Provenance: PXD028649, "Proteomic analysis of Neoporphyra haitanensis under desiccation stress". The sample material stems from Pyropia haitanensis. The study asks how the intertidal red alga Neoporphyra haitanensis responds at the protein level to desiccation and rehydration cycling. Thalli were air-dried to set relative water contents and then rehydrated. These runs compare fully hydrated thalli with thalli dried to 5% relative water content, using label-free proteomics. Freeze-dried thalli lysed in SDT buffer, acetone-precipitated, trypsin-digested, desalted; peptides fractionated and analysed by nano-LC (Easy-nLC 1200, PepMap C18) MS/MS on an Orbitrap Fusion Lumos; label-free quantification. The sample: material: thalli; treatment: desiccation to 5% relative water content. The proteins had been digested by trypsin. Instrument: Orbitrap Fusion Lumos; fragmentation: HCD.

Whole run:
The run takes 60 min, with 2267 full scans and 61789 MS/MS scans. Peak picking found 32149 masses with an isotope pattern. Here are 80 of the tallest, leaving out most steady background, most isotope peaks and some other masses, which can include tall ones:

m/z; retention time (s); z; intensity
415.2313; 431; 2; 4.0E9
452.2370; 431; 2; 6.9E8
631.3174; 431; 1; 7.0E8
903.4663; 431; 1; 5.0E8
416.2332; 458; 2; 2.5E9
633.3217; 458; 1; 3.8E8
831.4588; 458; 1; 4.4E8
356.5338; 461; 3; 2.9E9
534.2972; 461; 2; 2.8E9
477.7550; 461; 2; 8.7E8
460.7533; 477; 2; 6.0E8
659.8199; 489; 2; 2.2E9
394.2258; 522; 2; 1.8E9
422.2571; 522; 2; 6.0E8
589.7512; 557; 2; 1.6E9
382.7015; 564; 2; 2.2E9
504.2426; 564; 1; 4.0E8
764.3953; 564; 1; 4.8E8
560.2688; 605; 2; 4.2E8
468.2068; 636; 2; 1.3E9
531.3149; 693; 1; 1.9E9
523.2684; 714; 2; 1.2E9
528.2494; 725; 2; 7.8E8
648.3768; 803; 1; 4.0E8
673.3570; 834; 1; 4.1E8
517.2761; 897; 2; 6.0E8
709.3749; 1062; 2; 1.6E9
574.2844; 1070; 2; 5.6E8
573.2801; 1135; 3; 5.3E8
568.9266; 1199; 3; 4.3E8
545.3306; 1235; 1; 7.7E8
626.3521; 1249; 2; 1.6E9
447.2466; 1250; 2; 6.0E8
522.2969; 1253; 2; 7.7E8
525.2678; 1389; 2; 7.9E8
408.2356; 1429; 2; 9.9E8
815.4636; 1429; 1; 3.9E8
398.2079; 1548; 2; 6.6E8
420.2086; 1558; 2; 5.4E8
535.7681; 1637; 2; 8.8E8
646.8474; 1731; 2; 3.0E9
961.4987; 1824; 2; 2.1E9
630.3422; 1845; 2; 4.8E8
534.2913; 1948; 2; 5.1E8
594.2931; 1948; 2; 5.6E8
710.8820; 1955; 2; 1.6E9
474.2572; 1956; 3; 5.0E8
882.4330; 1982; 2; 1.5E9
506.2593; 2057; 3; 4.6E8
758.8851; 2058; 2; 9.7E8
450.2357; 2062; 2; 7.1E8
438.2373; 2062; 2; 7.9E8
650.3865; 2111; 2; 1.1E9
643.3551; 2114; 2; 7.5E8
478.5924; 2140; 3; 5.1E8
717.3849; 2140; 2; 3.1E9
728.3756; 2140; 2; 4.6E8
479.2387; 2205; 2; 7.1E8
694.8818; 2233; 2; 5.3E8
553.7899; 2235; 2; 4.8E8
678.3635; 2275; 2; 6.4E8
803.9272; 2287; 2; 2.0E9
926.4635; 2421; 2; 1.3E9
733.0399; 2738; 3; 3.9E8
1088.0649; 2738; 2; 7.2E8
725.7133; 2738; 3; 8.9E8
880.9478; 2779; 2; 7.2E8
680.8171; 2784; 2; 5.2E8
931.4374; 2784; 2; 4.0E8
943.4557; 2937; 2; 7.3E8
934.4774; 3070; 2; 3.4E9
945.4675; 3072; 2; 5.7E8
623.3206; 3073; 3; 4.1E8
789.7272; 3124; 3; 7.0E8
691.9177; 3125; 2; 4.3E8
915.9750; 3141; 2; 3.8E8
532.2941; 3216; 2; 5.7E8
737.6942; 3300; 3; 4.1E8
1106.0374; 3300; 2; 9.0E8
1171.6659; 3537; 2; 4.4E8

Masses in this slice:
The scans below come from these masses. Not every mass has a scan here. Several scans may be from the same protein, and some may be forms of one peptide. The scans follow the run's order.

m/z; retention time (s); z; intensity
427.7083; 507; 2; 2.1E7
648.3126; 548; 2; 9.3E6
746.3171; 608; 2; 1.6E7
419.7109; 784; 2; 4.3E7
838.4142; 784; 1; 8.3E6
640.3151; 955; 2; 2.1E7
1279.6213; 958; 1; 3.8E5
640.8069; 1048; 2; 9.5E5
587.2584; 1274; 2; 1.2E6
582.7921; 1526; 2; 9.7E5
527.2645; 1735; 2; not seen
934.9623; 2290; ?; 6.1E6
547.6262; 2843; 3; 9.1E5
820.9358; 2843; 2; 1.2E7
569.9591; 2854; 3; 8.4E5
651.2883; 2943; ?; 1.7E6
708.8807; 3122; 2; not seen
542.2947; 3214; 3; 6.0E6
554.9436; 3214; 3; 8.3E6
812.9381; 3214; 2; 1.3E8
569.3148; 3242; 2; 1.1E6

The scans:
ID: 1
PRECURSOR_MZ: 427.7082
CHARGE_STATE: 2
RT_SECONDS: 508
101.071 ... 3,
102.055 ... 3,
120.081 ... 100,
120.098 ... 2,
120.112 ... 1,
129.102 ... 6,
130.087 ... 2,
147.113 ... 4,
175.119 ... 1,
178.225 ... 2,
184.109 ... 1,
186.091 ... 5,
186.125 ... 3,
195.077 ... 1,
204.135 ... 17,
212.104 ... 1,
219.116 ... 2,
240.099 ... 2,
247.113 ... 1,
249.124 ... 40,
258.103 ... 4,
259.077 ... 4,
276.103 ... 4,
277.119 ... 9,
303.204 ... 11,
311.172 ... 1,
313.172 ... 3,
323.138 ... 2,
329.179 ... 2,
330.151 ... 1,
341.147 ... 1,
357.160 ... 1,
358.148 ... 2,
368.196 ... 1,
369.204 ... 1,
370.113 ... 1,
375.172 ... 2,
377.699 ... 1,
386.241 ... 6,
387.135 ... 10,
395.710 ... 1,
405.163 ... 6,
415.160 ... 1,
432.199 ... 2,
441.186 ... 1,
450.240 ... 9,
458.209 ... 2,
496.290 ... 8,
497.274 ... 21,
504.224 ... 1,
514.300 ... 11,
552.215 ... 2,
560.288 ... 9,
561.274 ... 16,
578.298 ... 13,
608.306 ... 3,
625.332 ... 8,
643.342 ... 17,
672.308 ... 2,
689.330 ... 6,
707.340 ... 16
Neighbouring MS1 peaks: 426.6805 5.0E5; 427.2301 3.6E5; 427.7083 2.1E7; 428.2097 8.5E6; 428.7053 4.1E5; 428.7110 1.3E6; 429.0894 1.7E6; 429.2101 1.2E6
Peaks accounted for: 101.071 -> imm(Q); 102.055 -> imm(E); 120.081 -> imm(F); 129.102 -> y1-H2O; 130.087 -> y1-NH3; 147.113 -> y1; 186.125 -> y2-H2O; 204.135 -> y2; 219.116 -> internal M(ox)V-CO; 247.113 -> internal M(ox)V; 249.124 -> a2; 276.103 -> internal QM(ox); 277.119 -> b2; 303.204 -> y3; 375.172 -> internal QM(ox)V; 386.241 -> y4-CH4SO; 395.710 -> prec-CH4SO++; 450.240 -> y4; 514.300 -> y5-CH4SO; 552.215 -> b4; 561.274 -> y5-NH3; 578.298 -> y5; 643.342 -> y6-CH4SO; 689.330 -> y6-H2O; 707.340 -> y6
Matches: {"FEQM(ox)VGK": "99%"}

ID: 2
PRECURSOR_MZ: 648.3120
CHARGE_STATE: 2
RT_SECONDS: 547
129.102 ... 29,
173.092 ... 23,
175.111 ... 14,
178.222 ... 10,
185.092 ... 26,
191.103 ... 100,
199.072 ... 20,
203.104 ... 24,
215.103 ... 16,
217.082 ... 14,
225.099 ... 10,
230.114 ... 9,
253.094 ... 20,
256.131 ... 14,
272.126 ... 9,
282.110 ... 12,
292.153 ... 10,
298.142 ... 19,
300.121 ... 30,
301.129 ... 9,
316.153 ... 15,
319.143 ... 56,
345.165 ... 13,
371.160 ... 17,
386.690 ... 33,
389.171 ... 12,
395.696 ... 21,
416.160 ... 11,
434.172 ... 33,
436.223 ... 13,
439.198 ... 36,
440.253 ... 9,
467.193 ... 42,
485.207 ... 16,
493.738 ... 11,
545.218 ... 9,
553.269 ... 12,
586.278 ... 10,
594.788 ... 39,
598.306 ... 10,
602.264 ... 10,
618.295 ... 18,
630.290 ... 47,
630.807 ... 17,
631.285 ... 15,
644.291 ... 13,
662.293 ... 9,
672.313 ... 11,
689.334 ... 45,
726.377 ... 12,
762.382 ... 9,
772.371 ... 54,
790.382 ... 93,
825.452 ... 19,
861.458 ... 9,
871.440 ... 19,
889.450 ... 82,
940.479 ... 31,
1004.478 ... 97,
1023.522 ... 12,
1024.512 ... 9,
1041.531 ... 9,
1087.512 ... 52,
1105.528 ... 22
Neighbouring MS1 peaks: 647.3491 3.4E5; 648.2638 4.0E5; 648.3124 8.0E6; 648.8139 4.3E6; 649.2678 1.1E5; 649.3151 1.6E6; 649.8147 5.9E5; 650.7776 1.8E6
Peaks accounted for: 173.092 -> y2-H2O; 175.111 -> internal TT-CO; 185.092 -> internal TT-H2O; 191.103 -> y2; 199.072 -> internal DT-H2O; 203.104 -> internal TT; 215.103 -> internal VD; 217.082 -> internal DT; 292.153 -> y3; 298.142 -> internal TVD-H2O; 316.153 -> internal TVD; 386.690 -> b7-H2O++; 389.171 -> y4-H2O; 395.696 -> b7++; 434.172 -> internal M(ox)NAT; 436.223 -> b8-H2O++; 440.253 -> b4-CH4SO; 493.738 -> b9-H2O++; 553.269 -> b10++; 594.788 -> b11-H2O++; 618.295 -> b5; 672.313 -> b6-NH3; 689.334 -> b6; 762.382 -> a7; 772.371 -> b7-H2O; 790.382 -> b7; 825.452 -> b8-CH4SO; 861.458 -> a8; 871.440 -> b8-H2O; 889.450 -> b8; 940.479 -> b9-CH4SO; 1004.478 -> b9; 1041.531 -> b10-CH4SO; 1087.512 -> b10-H2O; 1105.528 -> b10
Matches: {"KVEM(ox)NATVDTTA": "99%"}

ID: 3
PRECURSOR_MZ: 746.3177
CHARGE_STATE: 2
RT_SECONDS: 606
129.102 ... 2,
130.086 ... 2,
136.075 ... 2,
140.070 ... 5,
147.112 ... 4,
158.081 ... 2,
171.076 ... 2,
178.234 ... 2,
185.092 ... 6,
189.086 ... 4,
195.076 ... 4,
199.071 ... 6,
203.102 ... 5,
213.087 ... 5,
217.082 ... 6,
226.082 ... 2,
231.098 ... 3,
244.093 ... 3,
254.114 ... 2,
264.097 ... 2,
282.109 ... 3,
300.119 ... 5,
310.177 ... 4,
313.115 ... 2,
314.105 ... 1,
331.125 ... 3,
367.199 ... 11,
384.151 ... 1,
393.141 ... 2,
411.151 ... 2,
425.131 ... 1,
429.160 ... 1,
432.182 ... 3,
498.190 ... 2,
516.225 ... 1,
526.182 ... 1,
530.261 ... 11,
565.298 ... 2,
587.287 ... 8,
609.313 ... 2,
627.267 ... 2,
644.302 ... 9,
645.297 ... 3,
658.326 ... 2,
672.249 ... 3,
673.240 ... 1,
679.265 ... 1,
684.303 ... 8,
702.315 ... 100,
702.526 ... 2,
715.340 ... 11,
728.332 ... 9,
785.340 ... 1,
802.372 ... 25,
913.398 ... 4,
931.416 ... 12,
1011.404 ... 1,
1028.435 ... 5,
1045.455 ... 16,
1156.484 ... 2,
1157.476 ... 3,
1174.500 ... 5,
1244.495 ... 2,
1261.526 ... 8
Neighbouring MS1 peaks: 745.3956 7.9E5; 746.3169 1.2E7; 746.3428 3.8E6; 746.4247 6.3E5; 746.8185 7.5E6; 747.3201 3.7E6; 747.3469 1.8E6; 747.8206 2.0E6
Peaks accounted for: 129.102 -> y1-H2O; 130.086 -> y1-NH3; 136.075 -> imm(Y); 147.112 -> y1; 171.076 -> internal TS-H2O; 189.086 -> internal TS; 199.071 -> internal SE-H2O; 203.102 -> a2; 213.087 -> b2-H2O; 217.082 -> internal SE; 226.082 -> internal EN-H2O; 231.098 -> b2; 244.093 -> internal EN; 300.119 -> b3-H2O; 310.177 -> y2; 313.115 -> internal SEN-H2O; 331.125 -> internal SEN; 367.199 -> y3; 429.160 -> b4-H2O; 530.261 -> y4; 644.302 -> y5; 672.249 -> b6-H2O; 715.340 -> y6; 785.340 -> y7-NH3; 802.372 -> y7; 913.398 -> y8-H2O; 931.416 -> y8; 1028.435 -> y9-NH3; 1045.455 -> y9; 1156.484 -> y10-H2O; 1157.476 -> y10-NH3; 1174.500 -> y10; 1244.495 -> y11-NH3; 1261.526 -> y11
Matches: {"ETSENESANYGYK": "99%"}

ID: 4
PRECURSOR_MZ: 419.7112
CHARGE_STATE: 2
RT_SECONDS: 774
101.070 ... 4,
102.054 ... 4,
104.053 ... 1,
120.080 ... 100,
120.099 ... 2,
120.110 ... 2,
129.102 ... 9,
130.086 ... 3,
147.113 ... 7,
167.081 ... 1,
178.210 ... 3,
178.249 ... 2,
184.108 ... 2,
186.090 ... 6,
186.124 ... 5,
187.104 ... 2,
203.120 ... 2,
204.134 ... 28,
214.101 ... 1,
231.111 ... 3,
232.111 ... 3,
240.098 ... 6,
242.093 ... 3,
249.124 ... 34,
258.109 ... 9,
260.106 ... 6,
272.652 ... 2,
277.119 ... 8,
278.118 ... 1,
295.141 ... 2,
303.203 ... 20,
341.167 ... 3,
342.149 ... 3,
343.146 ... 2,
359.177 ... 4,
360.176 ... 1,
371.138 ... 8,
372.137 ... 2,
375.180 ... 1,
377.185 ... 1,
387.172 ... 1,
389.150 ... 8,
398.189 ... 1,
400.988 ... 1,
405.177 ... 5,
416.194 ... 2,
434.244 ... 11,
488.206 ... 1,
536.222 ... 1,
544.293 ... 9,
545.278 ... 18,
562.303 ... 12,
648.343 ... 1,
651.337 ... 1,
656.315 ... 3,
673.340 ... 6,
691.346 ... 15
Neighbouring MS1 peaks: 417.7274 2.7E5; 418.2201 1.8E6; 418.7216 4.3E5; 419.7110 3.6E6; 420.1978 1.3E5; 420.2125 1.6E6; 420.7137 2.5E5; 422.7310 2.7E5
Against scan 1, the neutral mass is about 15.99 Da lighter. Shared peaks include scan 1's b2, y1, y2 and y3. Shifted by that mass: that scan's b4 to 536.222, y4 to 434.244, y5 to 562.303, y6 to 691.346.
Peaks accounted for: 101.070 -> imm(Q); 102.054 -> imm(E); 104.053 -> imm(M); 120.080 -> imm(F); 129.102 -> y1-H2O; 130.086 -> y1-NH3; 147.113 -> y1; 186.124 -> y2-H2O; 204.134 -> y2; 232.111 -> internal QM-CO; 240.098 -> internal EQ-H2O; 249.124 -> a2; 258.109 -> internal EQ; 260.106 -> internal QM; 277.119 -> b2; 303.203 -> y3; 359.177 -> internal QMV; 371.138 -> internal EQM-H2O; 377.185 -> a3; 389.150 -> internal EQM; 405.177 -> b3; 416.194 -> internal QMVG; 434.244 -> y4; 536.222 -> b4; 545.278 -> y5-NH3; 562.303 -> y5; 673.340 -> y6-H2O; 691.346 -> y6
Matches: {"FEQMVGK": "99%"}

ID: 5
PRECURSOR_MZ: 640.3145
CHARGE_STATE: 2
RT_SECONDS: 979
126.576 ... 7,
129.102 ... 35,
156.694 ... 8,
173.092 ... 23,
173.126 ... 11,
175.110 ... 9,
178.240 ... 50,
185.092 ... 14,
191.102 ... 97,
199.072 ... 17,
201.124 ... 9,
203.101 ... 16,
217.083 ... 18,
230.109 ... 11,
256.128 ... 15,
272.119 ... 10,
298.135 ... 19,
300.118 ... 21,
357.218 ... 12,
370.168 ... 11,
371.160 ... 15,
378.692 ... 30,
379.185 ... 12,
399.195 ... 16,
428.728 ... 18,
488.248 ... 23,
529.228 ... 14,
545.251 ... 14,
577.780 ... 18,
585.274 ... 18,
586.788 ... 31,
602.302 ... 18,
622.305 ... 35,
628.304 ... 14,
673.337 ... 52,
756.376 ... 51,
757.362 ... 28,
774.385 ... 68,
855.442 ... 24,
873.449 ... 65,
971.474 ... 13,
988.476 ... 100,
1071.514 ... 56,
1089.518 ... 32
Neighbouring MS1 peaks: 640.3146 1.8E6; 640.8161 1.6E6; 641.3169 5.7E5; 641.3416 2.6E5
Against scan 2, this peptide measures about 16.00 Da lighter. The peaks in common include scan 2's y2. Shifted by that mass: scan 2's b5 to 602.302, b6 to 673.337, b7 to 774.385, b8 to 873.449, b9 to 988.476.
Peaks accounted for: 173.092 -> y2-H2O; 175.110 -> internal TT-CO; 185.092 -> internal TT-H2O; 191.102 -> y2; 199.072 -> internal DT-H2O; 201.124 -> internal TV; 203.101 -> internal TT; 217.083 -> internal DT; 357.218 -> b3; 378.692 -> b7-H2O++; 379.185 -> b7-NH3++; 488.248 -> b4; 585.274 -> b5-NH3; 586.788 -> b11-H2O++; 602.302 -> b5; 673.337 -> b6; 756.376 -> b7-H2O; 757.362 -> b7-NH3; 774.385 -> b7; 855.442 -> b8-H2O; 873.449 -> b8; 988.476 -> b9; 1071.514 -> b10-H2O; 1089.518 -> b10
Matches: {"KVEMNATVDTTA": "99%"}

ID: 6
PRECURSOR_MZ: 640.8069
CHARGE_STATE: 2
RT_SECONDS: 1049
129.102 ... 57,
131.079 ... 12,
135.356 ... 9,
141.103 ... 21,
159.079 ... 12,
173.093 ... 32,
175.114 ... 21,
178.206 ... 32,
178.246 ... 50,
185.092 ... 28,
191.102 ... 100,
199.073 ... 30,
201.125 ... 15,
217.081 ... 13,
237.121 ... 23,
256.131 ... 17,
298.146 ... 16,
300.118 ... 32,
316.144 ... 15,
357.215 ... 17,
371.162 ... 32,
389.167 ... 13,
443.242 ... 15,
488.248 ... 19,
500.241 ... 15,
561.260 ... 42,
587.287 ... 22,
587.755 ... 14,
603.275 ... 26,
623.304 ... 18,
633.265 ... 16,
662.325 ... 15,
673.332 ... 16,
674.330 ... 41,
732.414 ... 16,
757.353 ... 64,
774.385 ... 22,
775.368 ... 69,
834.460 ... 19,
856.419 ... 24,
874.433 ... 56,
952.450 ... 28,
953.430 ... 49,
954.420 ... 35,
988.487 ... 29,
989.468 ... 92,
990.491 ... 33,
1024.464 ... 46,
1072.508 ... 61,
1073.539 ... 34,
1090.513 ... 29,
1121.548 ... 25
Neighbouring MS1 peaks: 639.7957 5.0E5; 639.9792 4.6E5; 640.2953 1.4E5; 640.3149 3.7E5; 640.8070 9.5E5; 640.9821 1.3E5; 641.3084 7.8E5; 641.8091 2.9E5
Compared with scan 5, the neutral mass is about 0.98 Da heavier. Shared peaks include that scan's b3, b4 and y2. Shifted by that mass: that scan's b5 to 603.275, b6 to 674.330, b7 to 775.368, b8 to 874.433, b9 to 989.468.
Peaks accounted for: 173.093 -> y2-H2O; 191.102 -> y2; 199.073 -> internal DT-H2O; 201.125 -> internal TV; 217.081 -> internal DT; 357.215 -> b3; 389.167 -> y4-H2O; 488.248 -> b4; 587.287 -> b11-H2O++; 603.275 -> b5; 674.330 -> b6; 757.353 -> b7-H2O; 775.368 -> b7; 856.419 -> b8-H2O; 874.433 -> b8; 989.468 -> b9; 1072.508 -> b10-H2O; 1090.513 -> b10
Matches: {"KVEMN(deam)ATVDTTA": "95%"}

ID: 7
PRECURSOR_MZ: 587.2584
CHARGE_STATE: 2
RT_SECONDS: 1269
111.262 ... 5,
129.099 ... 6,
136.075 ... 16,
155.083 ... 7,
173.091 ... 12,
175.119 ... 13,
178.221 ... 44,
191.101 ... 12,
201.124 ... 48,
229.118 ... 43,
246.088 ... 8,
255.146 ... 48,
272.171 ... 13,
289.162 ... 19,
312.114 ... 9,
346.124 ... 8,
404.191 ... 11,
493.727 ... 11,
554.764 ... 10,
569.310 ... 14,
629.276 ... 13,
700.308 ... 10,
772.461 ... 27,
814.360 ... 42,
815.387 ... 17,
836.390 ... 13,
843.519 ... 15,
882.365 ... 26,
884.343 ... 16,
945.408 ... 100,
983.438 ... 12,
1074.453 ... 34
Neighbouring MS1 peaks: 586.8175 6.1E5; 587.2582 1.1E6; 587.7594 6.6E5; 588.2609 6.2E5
Peaks accounted for: 173.091 -> y2-H2O; 191.101 -> y2; 201.124 -> a2; 229.118 -> b2; 629.276 -> y6; 700.308 -> y7; 814.360 -> y8; 882.365 -> b8; 945.408 -> y9; 1074.453 -> y10
Matches: {"VEMNATVDTTA with a sodium ion in place of a proton (+21.982 Da) (unlocalised)": "90%"}

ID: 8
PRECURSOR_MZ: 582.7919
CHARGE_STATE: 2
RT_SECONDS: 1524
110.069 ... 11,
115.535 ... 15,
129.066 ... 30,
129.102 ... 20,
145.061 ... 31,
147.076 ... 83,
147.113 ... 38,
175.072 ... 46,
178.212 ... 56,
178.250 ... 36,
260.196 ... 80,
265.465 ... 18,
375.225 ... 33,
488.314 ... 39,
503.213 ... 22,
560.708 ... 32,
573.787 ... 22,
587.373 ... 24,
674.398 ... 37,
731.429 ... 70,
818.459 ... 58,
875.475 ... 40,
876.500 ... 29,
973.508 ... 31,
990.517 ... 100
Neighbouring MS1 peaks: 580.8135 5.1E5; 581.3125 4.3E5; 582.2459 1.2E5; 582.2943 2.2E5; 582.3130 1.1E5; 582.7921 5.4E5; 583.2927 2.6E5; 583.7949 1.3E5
Peaks accounted for: 129.102 -> y1-H2O; 145.061 -> internal GS; 147.076 -> a2; 147.113 -> y1; 175.072 -> b2; 260.196 -> y2; 375.225 -> y3; 488.314 -> y4; 573.787 -> prec-H2O++; 587.373 -> y5; 674.398 -> y6; 731.429 -> y7; 818.459 -> y8; 875.475 -> y9; 990.517 -> y10
Matches: {"SSDGSGSVLDIK": "99%"}

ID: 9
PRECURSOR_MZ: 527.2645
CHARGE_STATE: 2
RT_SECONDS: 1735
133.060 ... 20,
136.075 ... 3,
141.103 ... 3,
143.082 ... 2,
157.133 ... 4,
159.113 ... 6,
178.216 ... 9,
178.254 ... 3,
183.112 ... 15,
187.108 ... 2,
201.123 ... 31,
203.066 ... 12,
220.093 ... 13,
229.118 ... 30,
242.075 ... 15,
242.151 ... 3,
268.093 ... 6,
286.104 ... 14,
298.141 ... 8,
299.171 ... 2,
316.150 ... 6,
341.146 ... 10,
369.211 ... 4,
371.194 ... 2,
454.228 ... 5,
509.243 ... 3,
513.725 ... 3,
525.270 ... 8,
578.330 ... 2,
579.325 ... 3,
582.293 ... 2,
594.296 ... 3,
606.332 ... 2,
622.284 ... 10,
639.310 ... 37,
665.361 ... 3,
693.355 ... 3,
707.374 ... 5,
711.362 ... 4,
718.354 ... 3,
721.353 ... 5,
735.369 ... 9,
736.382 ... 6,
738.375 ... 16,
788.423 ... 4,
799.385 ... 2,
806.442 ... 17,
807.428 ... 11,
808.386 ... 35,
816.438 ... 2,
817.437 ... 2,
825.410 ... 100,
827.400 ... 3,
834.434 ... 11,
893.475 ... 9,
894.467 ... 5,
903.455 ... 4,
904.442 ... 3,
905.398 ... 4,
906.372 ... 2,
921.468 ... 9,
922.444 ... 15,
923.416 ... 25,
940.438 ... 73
Peaks accounted for: no ion series assigned
Matches: unknown

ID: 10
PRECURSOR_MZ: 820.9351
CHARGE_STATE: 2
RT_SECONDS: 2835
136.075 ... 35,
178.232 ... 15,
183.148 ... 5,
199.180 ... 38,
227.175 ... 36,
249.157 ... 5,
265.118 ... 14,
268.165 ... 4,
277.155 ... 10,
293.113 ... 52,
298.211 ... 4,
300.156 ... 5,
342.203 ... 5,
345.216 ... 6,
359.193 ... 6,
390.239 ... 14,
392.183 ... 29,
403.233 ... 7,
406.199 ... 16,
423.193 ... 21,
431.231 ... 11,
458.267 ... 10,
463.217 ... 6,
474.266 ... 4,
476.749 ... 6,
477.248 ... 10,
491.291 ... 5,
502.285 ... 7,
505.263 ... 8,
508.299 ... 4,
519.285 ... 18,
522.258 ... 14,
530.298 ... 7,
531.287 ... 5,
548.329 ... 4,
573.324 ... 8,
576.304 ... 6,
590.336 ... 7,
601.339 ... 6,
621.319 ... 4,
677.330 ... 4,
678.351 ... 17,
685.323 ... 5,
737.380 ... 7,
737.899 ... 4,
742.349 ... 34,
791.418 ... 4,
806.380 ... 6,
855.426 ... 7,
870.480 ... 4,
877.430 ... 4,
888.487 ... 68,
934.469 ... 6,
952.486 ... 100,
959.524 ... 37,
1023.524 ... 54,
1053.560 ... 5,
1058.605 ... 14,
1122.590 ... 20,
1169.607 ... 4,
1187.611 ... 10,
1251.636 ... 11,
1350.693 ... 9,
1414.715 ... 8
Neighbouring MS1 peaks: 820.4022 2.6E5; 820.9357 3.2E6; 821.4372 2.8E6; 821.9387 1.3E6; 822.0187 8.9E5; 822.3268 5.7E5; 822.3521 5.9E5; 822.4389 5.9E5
Peaks accounted for: 136.075 -> imm(Y); 199.180 -> a2; 227.175 -> b2; 265.118 -> internal YE-CO; 268.165 -> internal VAP; 277.155 -> internal LY; 293.113 -> internal YE; 300.156 -> internal EVA; 359.193 -> y3-CH4SO; 390.239 -> b3; 392.183 -> internal YEV; 406.199 -> internal LYE; 423.193 -> y3; 431.231 -> internal PIGY; 476.749 -> y8++; 491.291 -> a4; 519.285 -> b4; 522.258 -> y4; 530.298 -> internal PIGYV; 678.351 -> y6-CH4SO; 685.323 -> y5; 742.349 -> y6; 855.426 -> y7; 888.487 -> y8-CH4SO; 934.469 -> y8-H2O; 952.486 -> y8; 959.524 -> y9-CH4SO; 1023.524 -> y9; 1122.590 -> y10; 1251.636 -> y11; 1350.693 -> y12-CH4SO; 1414.715 -> y12
Matches: {"LLYEVAPIGYVM(ox)EK": "99%"}

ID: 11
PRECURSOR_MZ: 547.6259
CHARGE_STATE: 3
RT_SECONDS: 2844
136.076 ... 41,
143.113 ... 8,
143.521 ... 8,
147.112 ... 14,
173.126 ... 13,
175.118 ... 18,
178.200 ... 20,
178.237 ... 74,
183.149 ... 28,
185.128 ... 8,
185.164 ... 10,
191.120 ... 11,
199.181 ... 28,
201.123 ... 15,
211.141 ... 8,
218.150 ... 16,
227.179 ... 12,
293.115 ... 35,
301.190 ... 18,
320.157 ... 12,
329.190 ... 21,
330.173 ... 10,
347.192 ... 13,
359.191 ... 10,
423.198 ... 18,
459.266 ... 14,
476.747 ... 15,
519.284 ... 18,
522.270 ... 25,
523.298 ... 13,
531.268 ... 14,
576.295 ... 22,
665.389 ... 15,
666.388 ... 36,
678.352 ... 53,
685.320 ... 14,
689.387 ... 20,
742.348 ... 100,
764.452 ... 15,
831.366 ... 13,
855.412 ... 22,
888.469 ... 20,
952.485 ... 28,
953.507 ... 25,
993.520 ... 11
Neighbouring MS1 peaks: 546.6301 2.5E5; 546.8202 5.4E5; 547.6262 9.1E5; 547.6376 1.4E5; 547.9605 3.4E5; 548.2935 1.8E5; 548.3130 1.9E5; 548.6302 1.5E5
Same neutral mass as scan 10, at another charge and at about the same time. Recurring here: scan 10's b2, b4, y3, y5, y6, y7, y8 and y8++.
Peaks accounted for: 136.076 -> imm(Y); 147.112 -> y1; 199.181 -> a2; 227.179 -> b2; 359.191 -> y3-CH4SO; 423.198 -> y3; 476.747 -> y8++; 519.284 -> b4; 678.352 -> y6-CH4SO; 685.320 -> y5; 689.387 -> b6; 742.348 -> y6; 855.412 -> y7; 952.485 -> y8
Matches: {"LLYEVAPIGYVM(ox)EK": "99%"}

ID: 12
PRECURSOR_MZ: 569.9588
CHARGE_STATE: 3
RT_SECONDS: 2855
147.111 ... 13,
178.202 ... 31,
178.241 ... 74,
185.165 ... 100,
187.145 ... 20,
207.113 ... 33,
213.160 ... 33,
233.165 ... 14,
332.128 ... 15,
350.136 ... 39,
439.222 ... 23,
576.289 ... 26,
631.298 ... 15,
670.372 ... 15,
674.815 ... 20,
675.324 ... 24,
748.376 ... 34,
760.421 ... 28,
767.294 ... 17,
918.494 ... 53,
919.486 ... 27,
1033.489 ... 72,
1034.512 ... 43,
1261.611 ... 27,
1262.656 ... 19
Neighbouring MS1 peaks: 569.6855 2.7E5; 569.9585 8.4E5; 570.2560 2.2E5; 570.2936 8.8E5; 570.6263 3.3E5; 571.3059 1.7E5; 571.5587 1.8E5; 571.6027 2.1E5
Peaks accounted for: 147.111 -> y1; 185.165 -> a2; 213.160 -> b2; 350.136 -> internal FSD; 439.222 -> y3; 576.289 -> y4; 631.298 -> y11++; 674.815 -> y12++; 1033.489 -> y9; 1261.611 -> y11
Matches: {"VLFSDLDGTLAHYEK": "99%"}

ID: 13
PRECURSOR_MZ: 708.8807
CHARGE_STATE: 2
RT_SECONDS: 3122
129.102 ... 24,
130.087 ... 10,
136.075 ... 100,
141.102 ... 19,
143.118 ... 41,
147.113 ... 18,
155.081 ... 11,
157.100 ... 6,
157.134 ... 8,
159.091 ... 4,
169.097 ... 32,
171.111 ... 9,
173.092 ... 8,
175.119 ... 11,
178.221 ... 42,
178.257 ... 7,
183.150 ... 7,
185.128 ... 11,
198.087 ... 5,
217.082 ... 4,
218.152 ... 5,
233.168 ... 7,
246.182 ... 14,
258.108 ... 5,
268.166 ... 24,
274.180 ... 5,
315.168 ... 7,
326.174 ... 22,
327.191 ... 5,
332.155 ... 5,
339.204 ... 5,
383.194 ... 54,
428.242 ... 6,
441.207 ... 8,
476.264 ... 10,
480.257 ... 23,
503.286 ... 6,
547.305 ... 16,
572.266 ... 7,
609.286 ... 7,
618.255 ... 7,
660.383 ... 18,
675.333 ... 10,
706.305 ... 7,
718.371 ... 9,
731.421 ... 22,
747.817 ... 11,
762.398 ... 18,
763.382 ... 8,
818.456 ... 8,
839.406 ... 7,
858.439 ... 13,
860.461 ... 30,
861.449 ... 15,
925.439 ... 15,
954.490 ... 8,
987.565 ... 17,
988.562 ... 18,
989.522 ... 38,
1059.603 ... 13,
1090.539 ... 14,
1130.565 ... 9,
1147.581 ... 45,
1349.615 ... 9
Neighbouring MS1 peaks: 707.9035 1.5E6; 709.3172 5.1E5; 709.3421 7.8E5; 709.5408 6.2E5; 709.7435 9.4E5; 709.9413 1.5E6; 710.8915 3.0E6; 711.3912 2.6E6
Peaks accounted for: 129.102 -> a2; 157.100 -> b2; 175.119 -> y1; 428.242 -> b5; 476.264 -> y4; 547.305 -> y5; 660.383 -> y6; 731.421 -> y7; 860.461 -> y8; 989.522 -> y9; 1090.539 -> y10; 1130.565 -> y11-NH3; 1147.581 -> y11
Matches: {"GVLGTEEALAAVMR": "99%"}

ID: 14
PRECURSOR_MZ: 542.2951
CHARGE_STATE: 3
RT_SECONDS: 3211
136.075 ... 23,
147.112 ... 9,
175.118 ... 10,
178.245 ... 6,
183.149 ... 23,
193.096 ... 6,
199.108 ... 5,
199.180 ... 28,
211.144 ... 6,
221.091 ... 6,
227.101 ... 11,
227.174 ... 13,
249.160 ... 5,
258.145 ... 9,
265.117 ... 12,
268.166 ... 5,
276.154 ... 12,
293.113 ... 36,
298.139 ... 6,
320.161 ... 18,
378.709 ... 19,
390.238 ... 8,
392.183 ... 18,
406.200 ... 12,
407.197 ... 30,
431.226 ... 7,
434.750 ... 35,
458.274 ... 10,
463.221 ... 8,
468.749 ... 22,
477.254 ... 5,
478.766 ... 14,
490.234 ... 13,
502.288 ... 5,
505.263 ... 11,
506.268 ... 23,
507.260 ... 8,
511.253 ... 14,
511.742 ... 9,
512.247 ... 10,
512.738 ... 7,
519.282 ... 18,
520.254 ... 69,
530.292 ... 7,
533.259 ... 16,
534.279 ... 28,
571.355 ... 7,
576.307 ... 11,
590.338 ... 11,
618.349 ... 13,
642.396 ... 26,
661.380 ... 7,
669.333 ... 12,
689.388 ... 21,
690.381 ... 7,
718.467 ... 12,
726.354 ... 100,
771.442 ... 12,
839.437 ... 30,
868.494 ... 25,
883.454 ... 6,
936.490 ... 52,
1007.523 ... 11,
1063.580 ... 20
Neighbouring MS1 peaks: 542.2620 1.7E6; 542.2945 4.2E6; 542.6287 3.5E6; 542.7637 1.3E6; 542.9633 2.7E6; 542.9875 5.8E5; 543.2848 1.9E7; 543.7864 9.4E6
Relative to scan 10, this peptide measures about 15.99 Da lighter. The peaks in common include that scan's b2, b3 and b4. Shifted by that mass: scan 10's y3 to 407.197, y4 to 506.268, y5 to 669.333, y6 to 726.354, y7 to 839.437.
Peaks accounted for: 136.075 -> imm(Y); 147.112 -> y1; 183.149 -> internal PI-CO; 193.096 -> internal GY-CO; 199.180 -> a2; 211.144 -> internal PI; 221.091 -> internal GY; 227.174 -> b2; 258.145 -> y2-H2O; 265.117 -> internal YE-CO; 268.166 -> internal VAP; 276.154 -> y2; 293.113 -> internal YE; 320.161 -> internal GYV; 390.238 -> b3; 392.183 -> internal YEV; 406.200 -> internal LYE; 407.197 -> y3; 463.221 -> internal YEVA; 468.749 -> y8++; 506.268 -> y4; 519.282 -> b4; 618.349 -> b5; 669.333 -> y5; 689.388 -> b6; 726.354 -> y6; 839.437 -> y7; 936.490 -> y8; 1007.523 -> y9
Matches: {"LLYEVAPIGYVMEK": "99%"}

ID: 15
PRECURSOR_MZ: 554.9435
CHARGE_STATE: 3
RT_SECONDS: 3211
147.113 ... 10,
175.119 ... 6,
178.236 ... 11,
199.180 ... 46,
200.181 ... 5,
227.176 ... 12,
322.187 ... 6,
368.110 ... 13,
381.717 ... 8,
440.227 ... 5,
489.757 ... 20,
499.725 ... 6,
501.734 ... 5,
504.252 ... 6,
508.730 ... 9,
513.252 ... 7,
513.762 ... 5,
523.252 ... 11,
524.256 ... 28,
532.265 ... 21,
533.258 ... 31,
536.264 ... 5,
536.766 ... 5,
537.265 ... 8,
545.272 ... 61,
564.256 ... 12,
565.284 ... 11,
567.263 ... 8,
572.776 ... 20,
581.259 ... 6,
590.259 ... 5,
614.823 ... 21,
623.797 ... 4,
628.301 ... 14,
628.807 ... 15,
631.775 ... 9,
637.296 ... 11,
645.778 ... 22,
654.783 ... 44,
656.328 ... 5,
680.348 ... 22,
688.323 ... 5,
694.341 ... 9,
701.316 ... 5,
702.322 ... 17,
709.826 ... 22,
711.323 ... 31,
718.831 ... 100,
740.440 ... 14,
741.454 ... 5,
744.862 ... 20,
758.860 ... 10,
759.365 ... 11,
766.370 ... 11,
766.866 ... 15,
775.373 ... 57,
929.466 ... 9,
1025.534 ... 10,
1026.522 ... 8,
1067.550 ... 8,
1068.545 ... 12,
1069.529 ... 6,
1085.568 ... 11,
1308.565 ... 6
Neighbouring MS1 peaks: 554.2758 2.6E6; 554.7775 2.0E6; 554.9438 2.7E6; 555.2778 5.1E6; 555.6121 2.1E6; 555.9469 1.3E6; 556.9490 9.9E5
Peaks accounted for: no ion series assigned
Matches: none found

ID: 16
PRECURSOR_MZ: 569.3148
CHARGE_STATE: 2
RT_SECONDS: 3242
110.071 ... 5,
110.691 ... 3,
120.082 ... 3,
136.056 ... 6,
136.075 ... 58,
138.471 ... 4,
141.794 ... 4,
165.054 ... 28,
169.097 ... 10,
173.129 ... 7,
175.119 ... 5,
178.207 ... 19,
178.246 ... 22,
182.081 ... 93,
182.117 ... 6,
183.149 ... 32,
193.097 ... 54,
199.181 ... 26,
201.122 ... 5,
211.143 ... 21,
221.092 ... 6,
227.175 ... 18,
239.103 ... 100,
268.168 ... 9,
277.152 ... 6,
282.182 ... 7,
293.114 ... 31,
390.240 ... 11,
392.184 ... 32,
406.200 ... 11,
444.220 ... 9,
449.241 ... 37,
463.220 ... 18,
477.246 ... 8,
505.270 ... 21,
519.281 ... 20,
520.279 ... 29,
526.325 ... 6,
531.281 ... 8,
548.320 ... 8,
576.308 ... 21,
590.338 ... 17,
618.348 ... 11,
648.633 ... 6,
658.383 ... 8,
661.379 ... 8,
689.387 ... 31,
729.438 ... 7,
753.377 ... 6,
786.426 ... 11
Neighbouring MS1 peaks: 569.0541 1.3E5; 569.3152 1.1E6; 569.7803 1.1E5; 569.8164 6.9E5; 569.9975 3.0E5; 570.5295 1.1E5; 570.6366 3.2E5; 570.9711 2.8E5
Relative to scan 14, this peptide measures about 487.25 Da lighter. Shared peaks include scan 14's b2, b3, b4, b5 and b6. Shifted by that mass: scan 14's y5 to 182.081 (y1 here), y6 to 239.103 (y2 here), y8 to 449.241 (y4 here), y9 to 520.279 (y5 here).
Peaks accounted for: 136.075 -> imm(Y); 169.097 -> internal AP; 182.081 -> y1; 183.149 -> internal PI-CO; 199.181 -> a2; 211.143 -> internal PI; 221.092 -> y2-H2O; 227.175 -> b2; 239.103 -> y2; 268.168 -> internal VAP; 277.152 -> internal LY; 282.182 -> internal API; 293.114 -> internal YE; 390.240 -> b3; 392.184 -> internal YEV; 406.200 -> internal LYE; 449.241 -> y4; 463.220 -> internal YEVA; 519.281 -> b4; 520.279 -> y5; 618.348 -> b5; 689.387 -> b6
Matches: {"LLYEVAPIGY": "99%"}

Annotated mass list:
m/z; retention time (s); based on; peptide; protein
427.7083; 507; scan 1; FEQM(ox)VGK; Uncharacterized protein (A0ACC3CJY5)
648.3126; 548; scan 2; KVEM(ox)NATVDTTA; Uncharacterized protein (A0ACC3CJY5)
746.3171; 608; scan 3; ETSENESANYGYK; psbA
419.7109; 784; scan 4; FEQMVGK; Uncharacterized protein (A0ACC3CJY5)
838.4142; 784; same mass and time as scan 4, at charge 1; FEQMVGK; Uncharacterized protein (A0ACC3CJY5)
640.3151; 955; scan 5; KVEMNATVDTTA; Uncharacterized protein (A0ACC3CJY5)
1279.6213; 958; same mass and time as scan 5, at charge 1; KVEMNATVDTTA; Uncharacterized protein (A0ACC3CJY5)
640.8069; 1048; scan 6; KVEMN(deam)ATVDTTA; Uncharacterized protein (A0ACC3CJY5)
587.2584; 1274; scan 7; VEMNATVDTTA + a sodium ion in place of a proton (+21.982 Da) (site open); Uncharacterized protein (A0ACC3CJY5)
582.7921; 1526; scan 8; SSDGSGSVLDIK; Uncharacterized protein (A0ACC3CJY5)
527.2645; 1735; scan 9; unknown; -
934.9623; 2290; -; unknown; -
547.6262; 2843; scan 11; LLYEVAPIGYVM(ox)EK; Uncharacterized protein (A0ACC3CJY5)
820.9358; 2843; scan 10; LLYEVAPIGYVM(ox)EK; Uncharacterized protein (A0ACC3CJY5)
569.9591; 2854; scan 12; VLFSDLDGTLAHYEK; Uncharacterized protein (A0ACC3BUJ0)
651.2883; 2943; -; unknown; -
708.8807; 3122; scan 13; GVLGTEEALAAVMR; Uncharacterized protein (A0ACC3BUJ0)
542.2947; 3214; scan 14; LLYEVAPIGYVMEK; Uncharacterized protein (A0ACC3CJY5)
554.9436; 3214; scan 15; unknown; -
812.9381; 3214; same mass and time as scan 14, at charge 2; LLYEVAPIGYVMEK; Uncharacterized protein (A0ACC3CJY5)
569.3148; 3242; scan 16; LLYEVAPIGY; Uncharacterized protein (A0ACC3CJY5)

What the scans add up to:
- Scans 1, 2, 4, 5, 6, 7, 8, 10, 11, 14 and 16: 6 peptides of Uncharacterized protein (I4F81_012594, A0ACC3CJY5, Pyropia yezoensis). These scans cover residues 305-318, 323-334 and 355-373 of its 373 residues.
- Scans 12 and 13: 2 peptides of Uncharacterized protein (I4F81_003940, A0ACC3BUJ0, Pyropia yezoensis). These scans cover residues 6-20 and 286-299 of its 337 residues.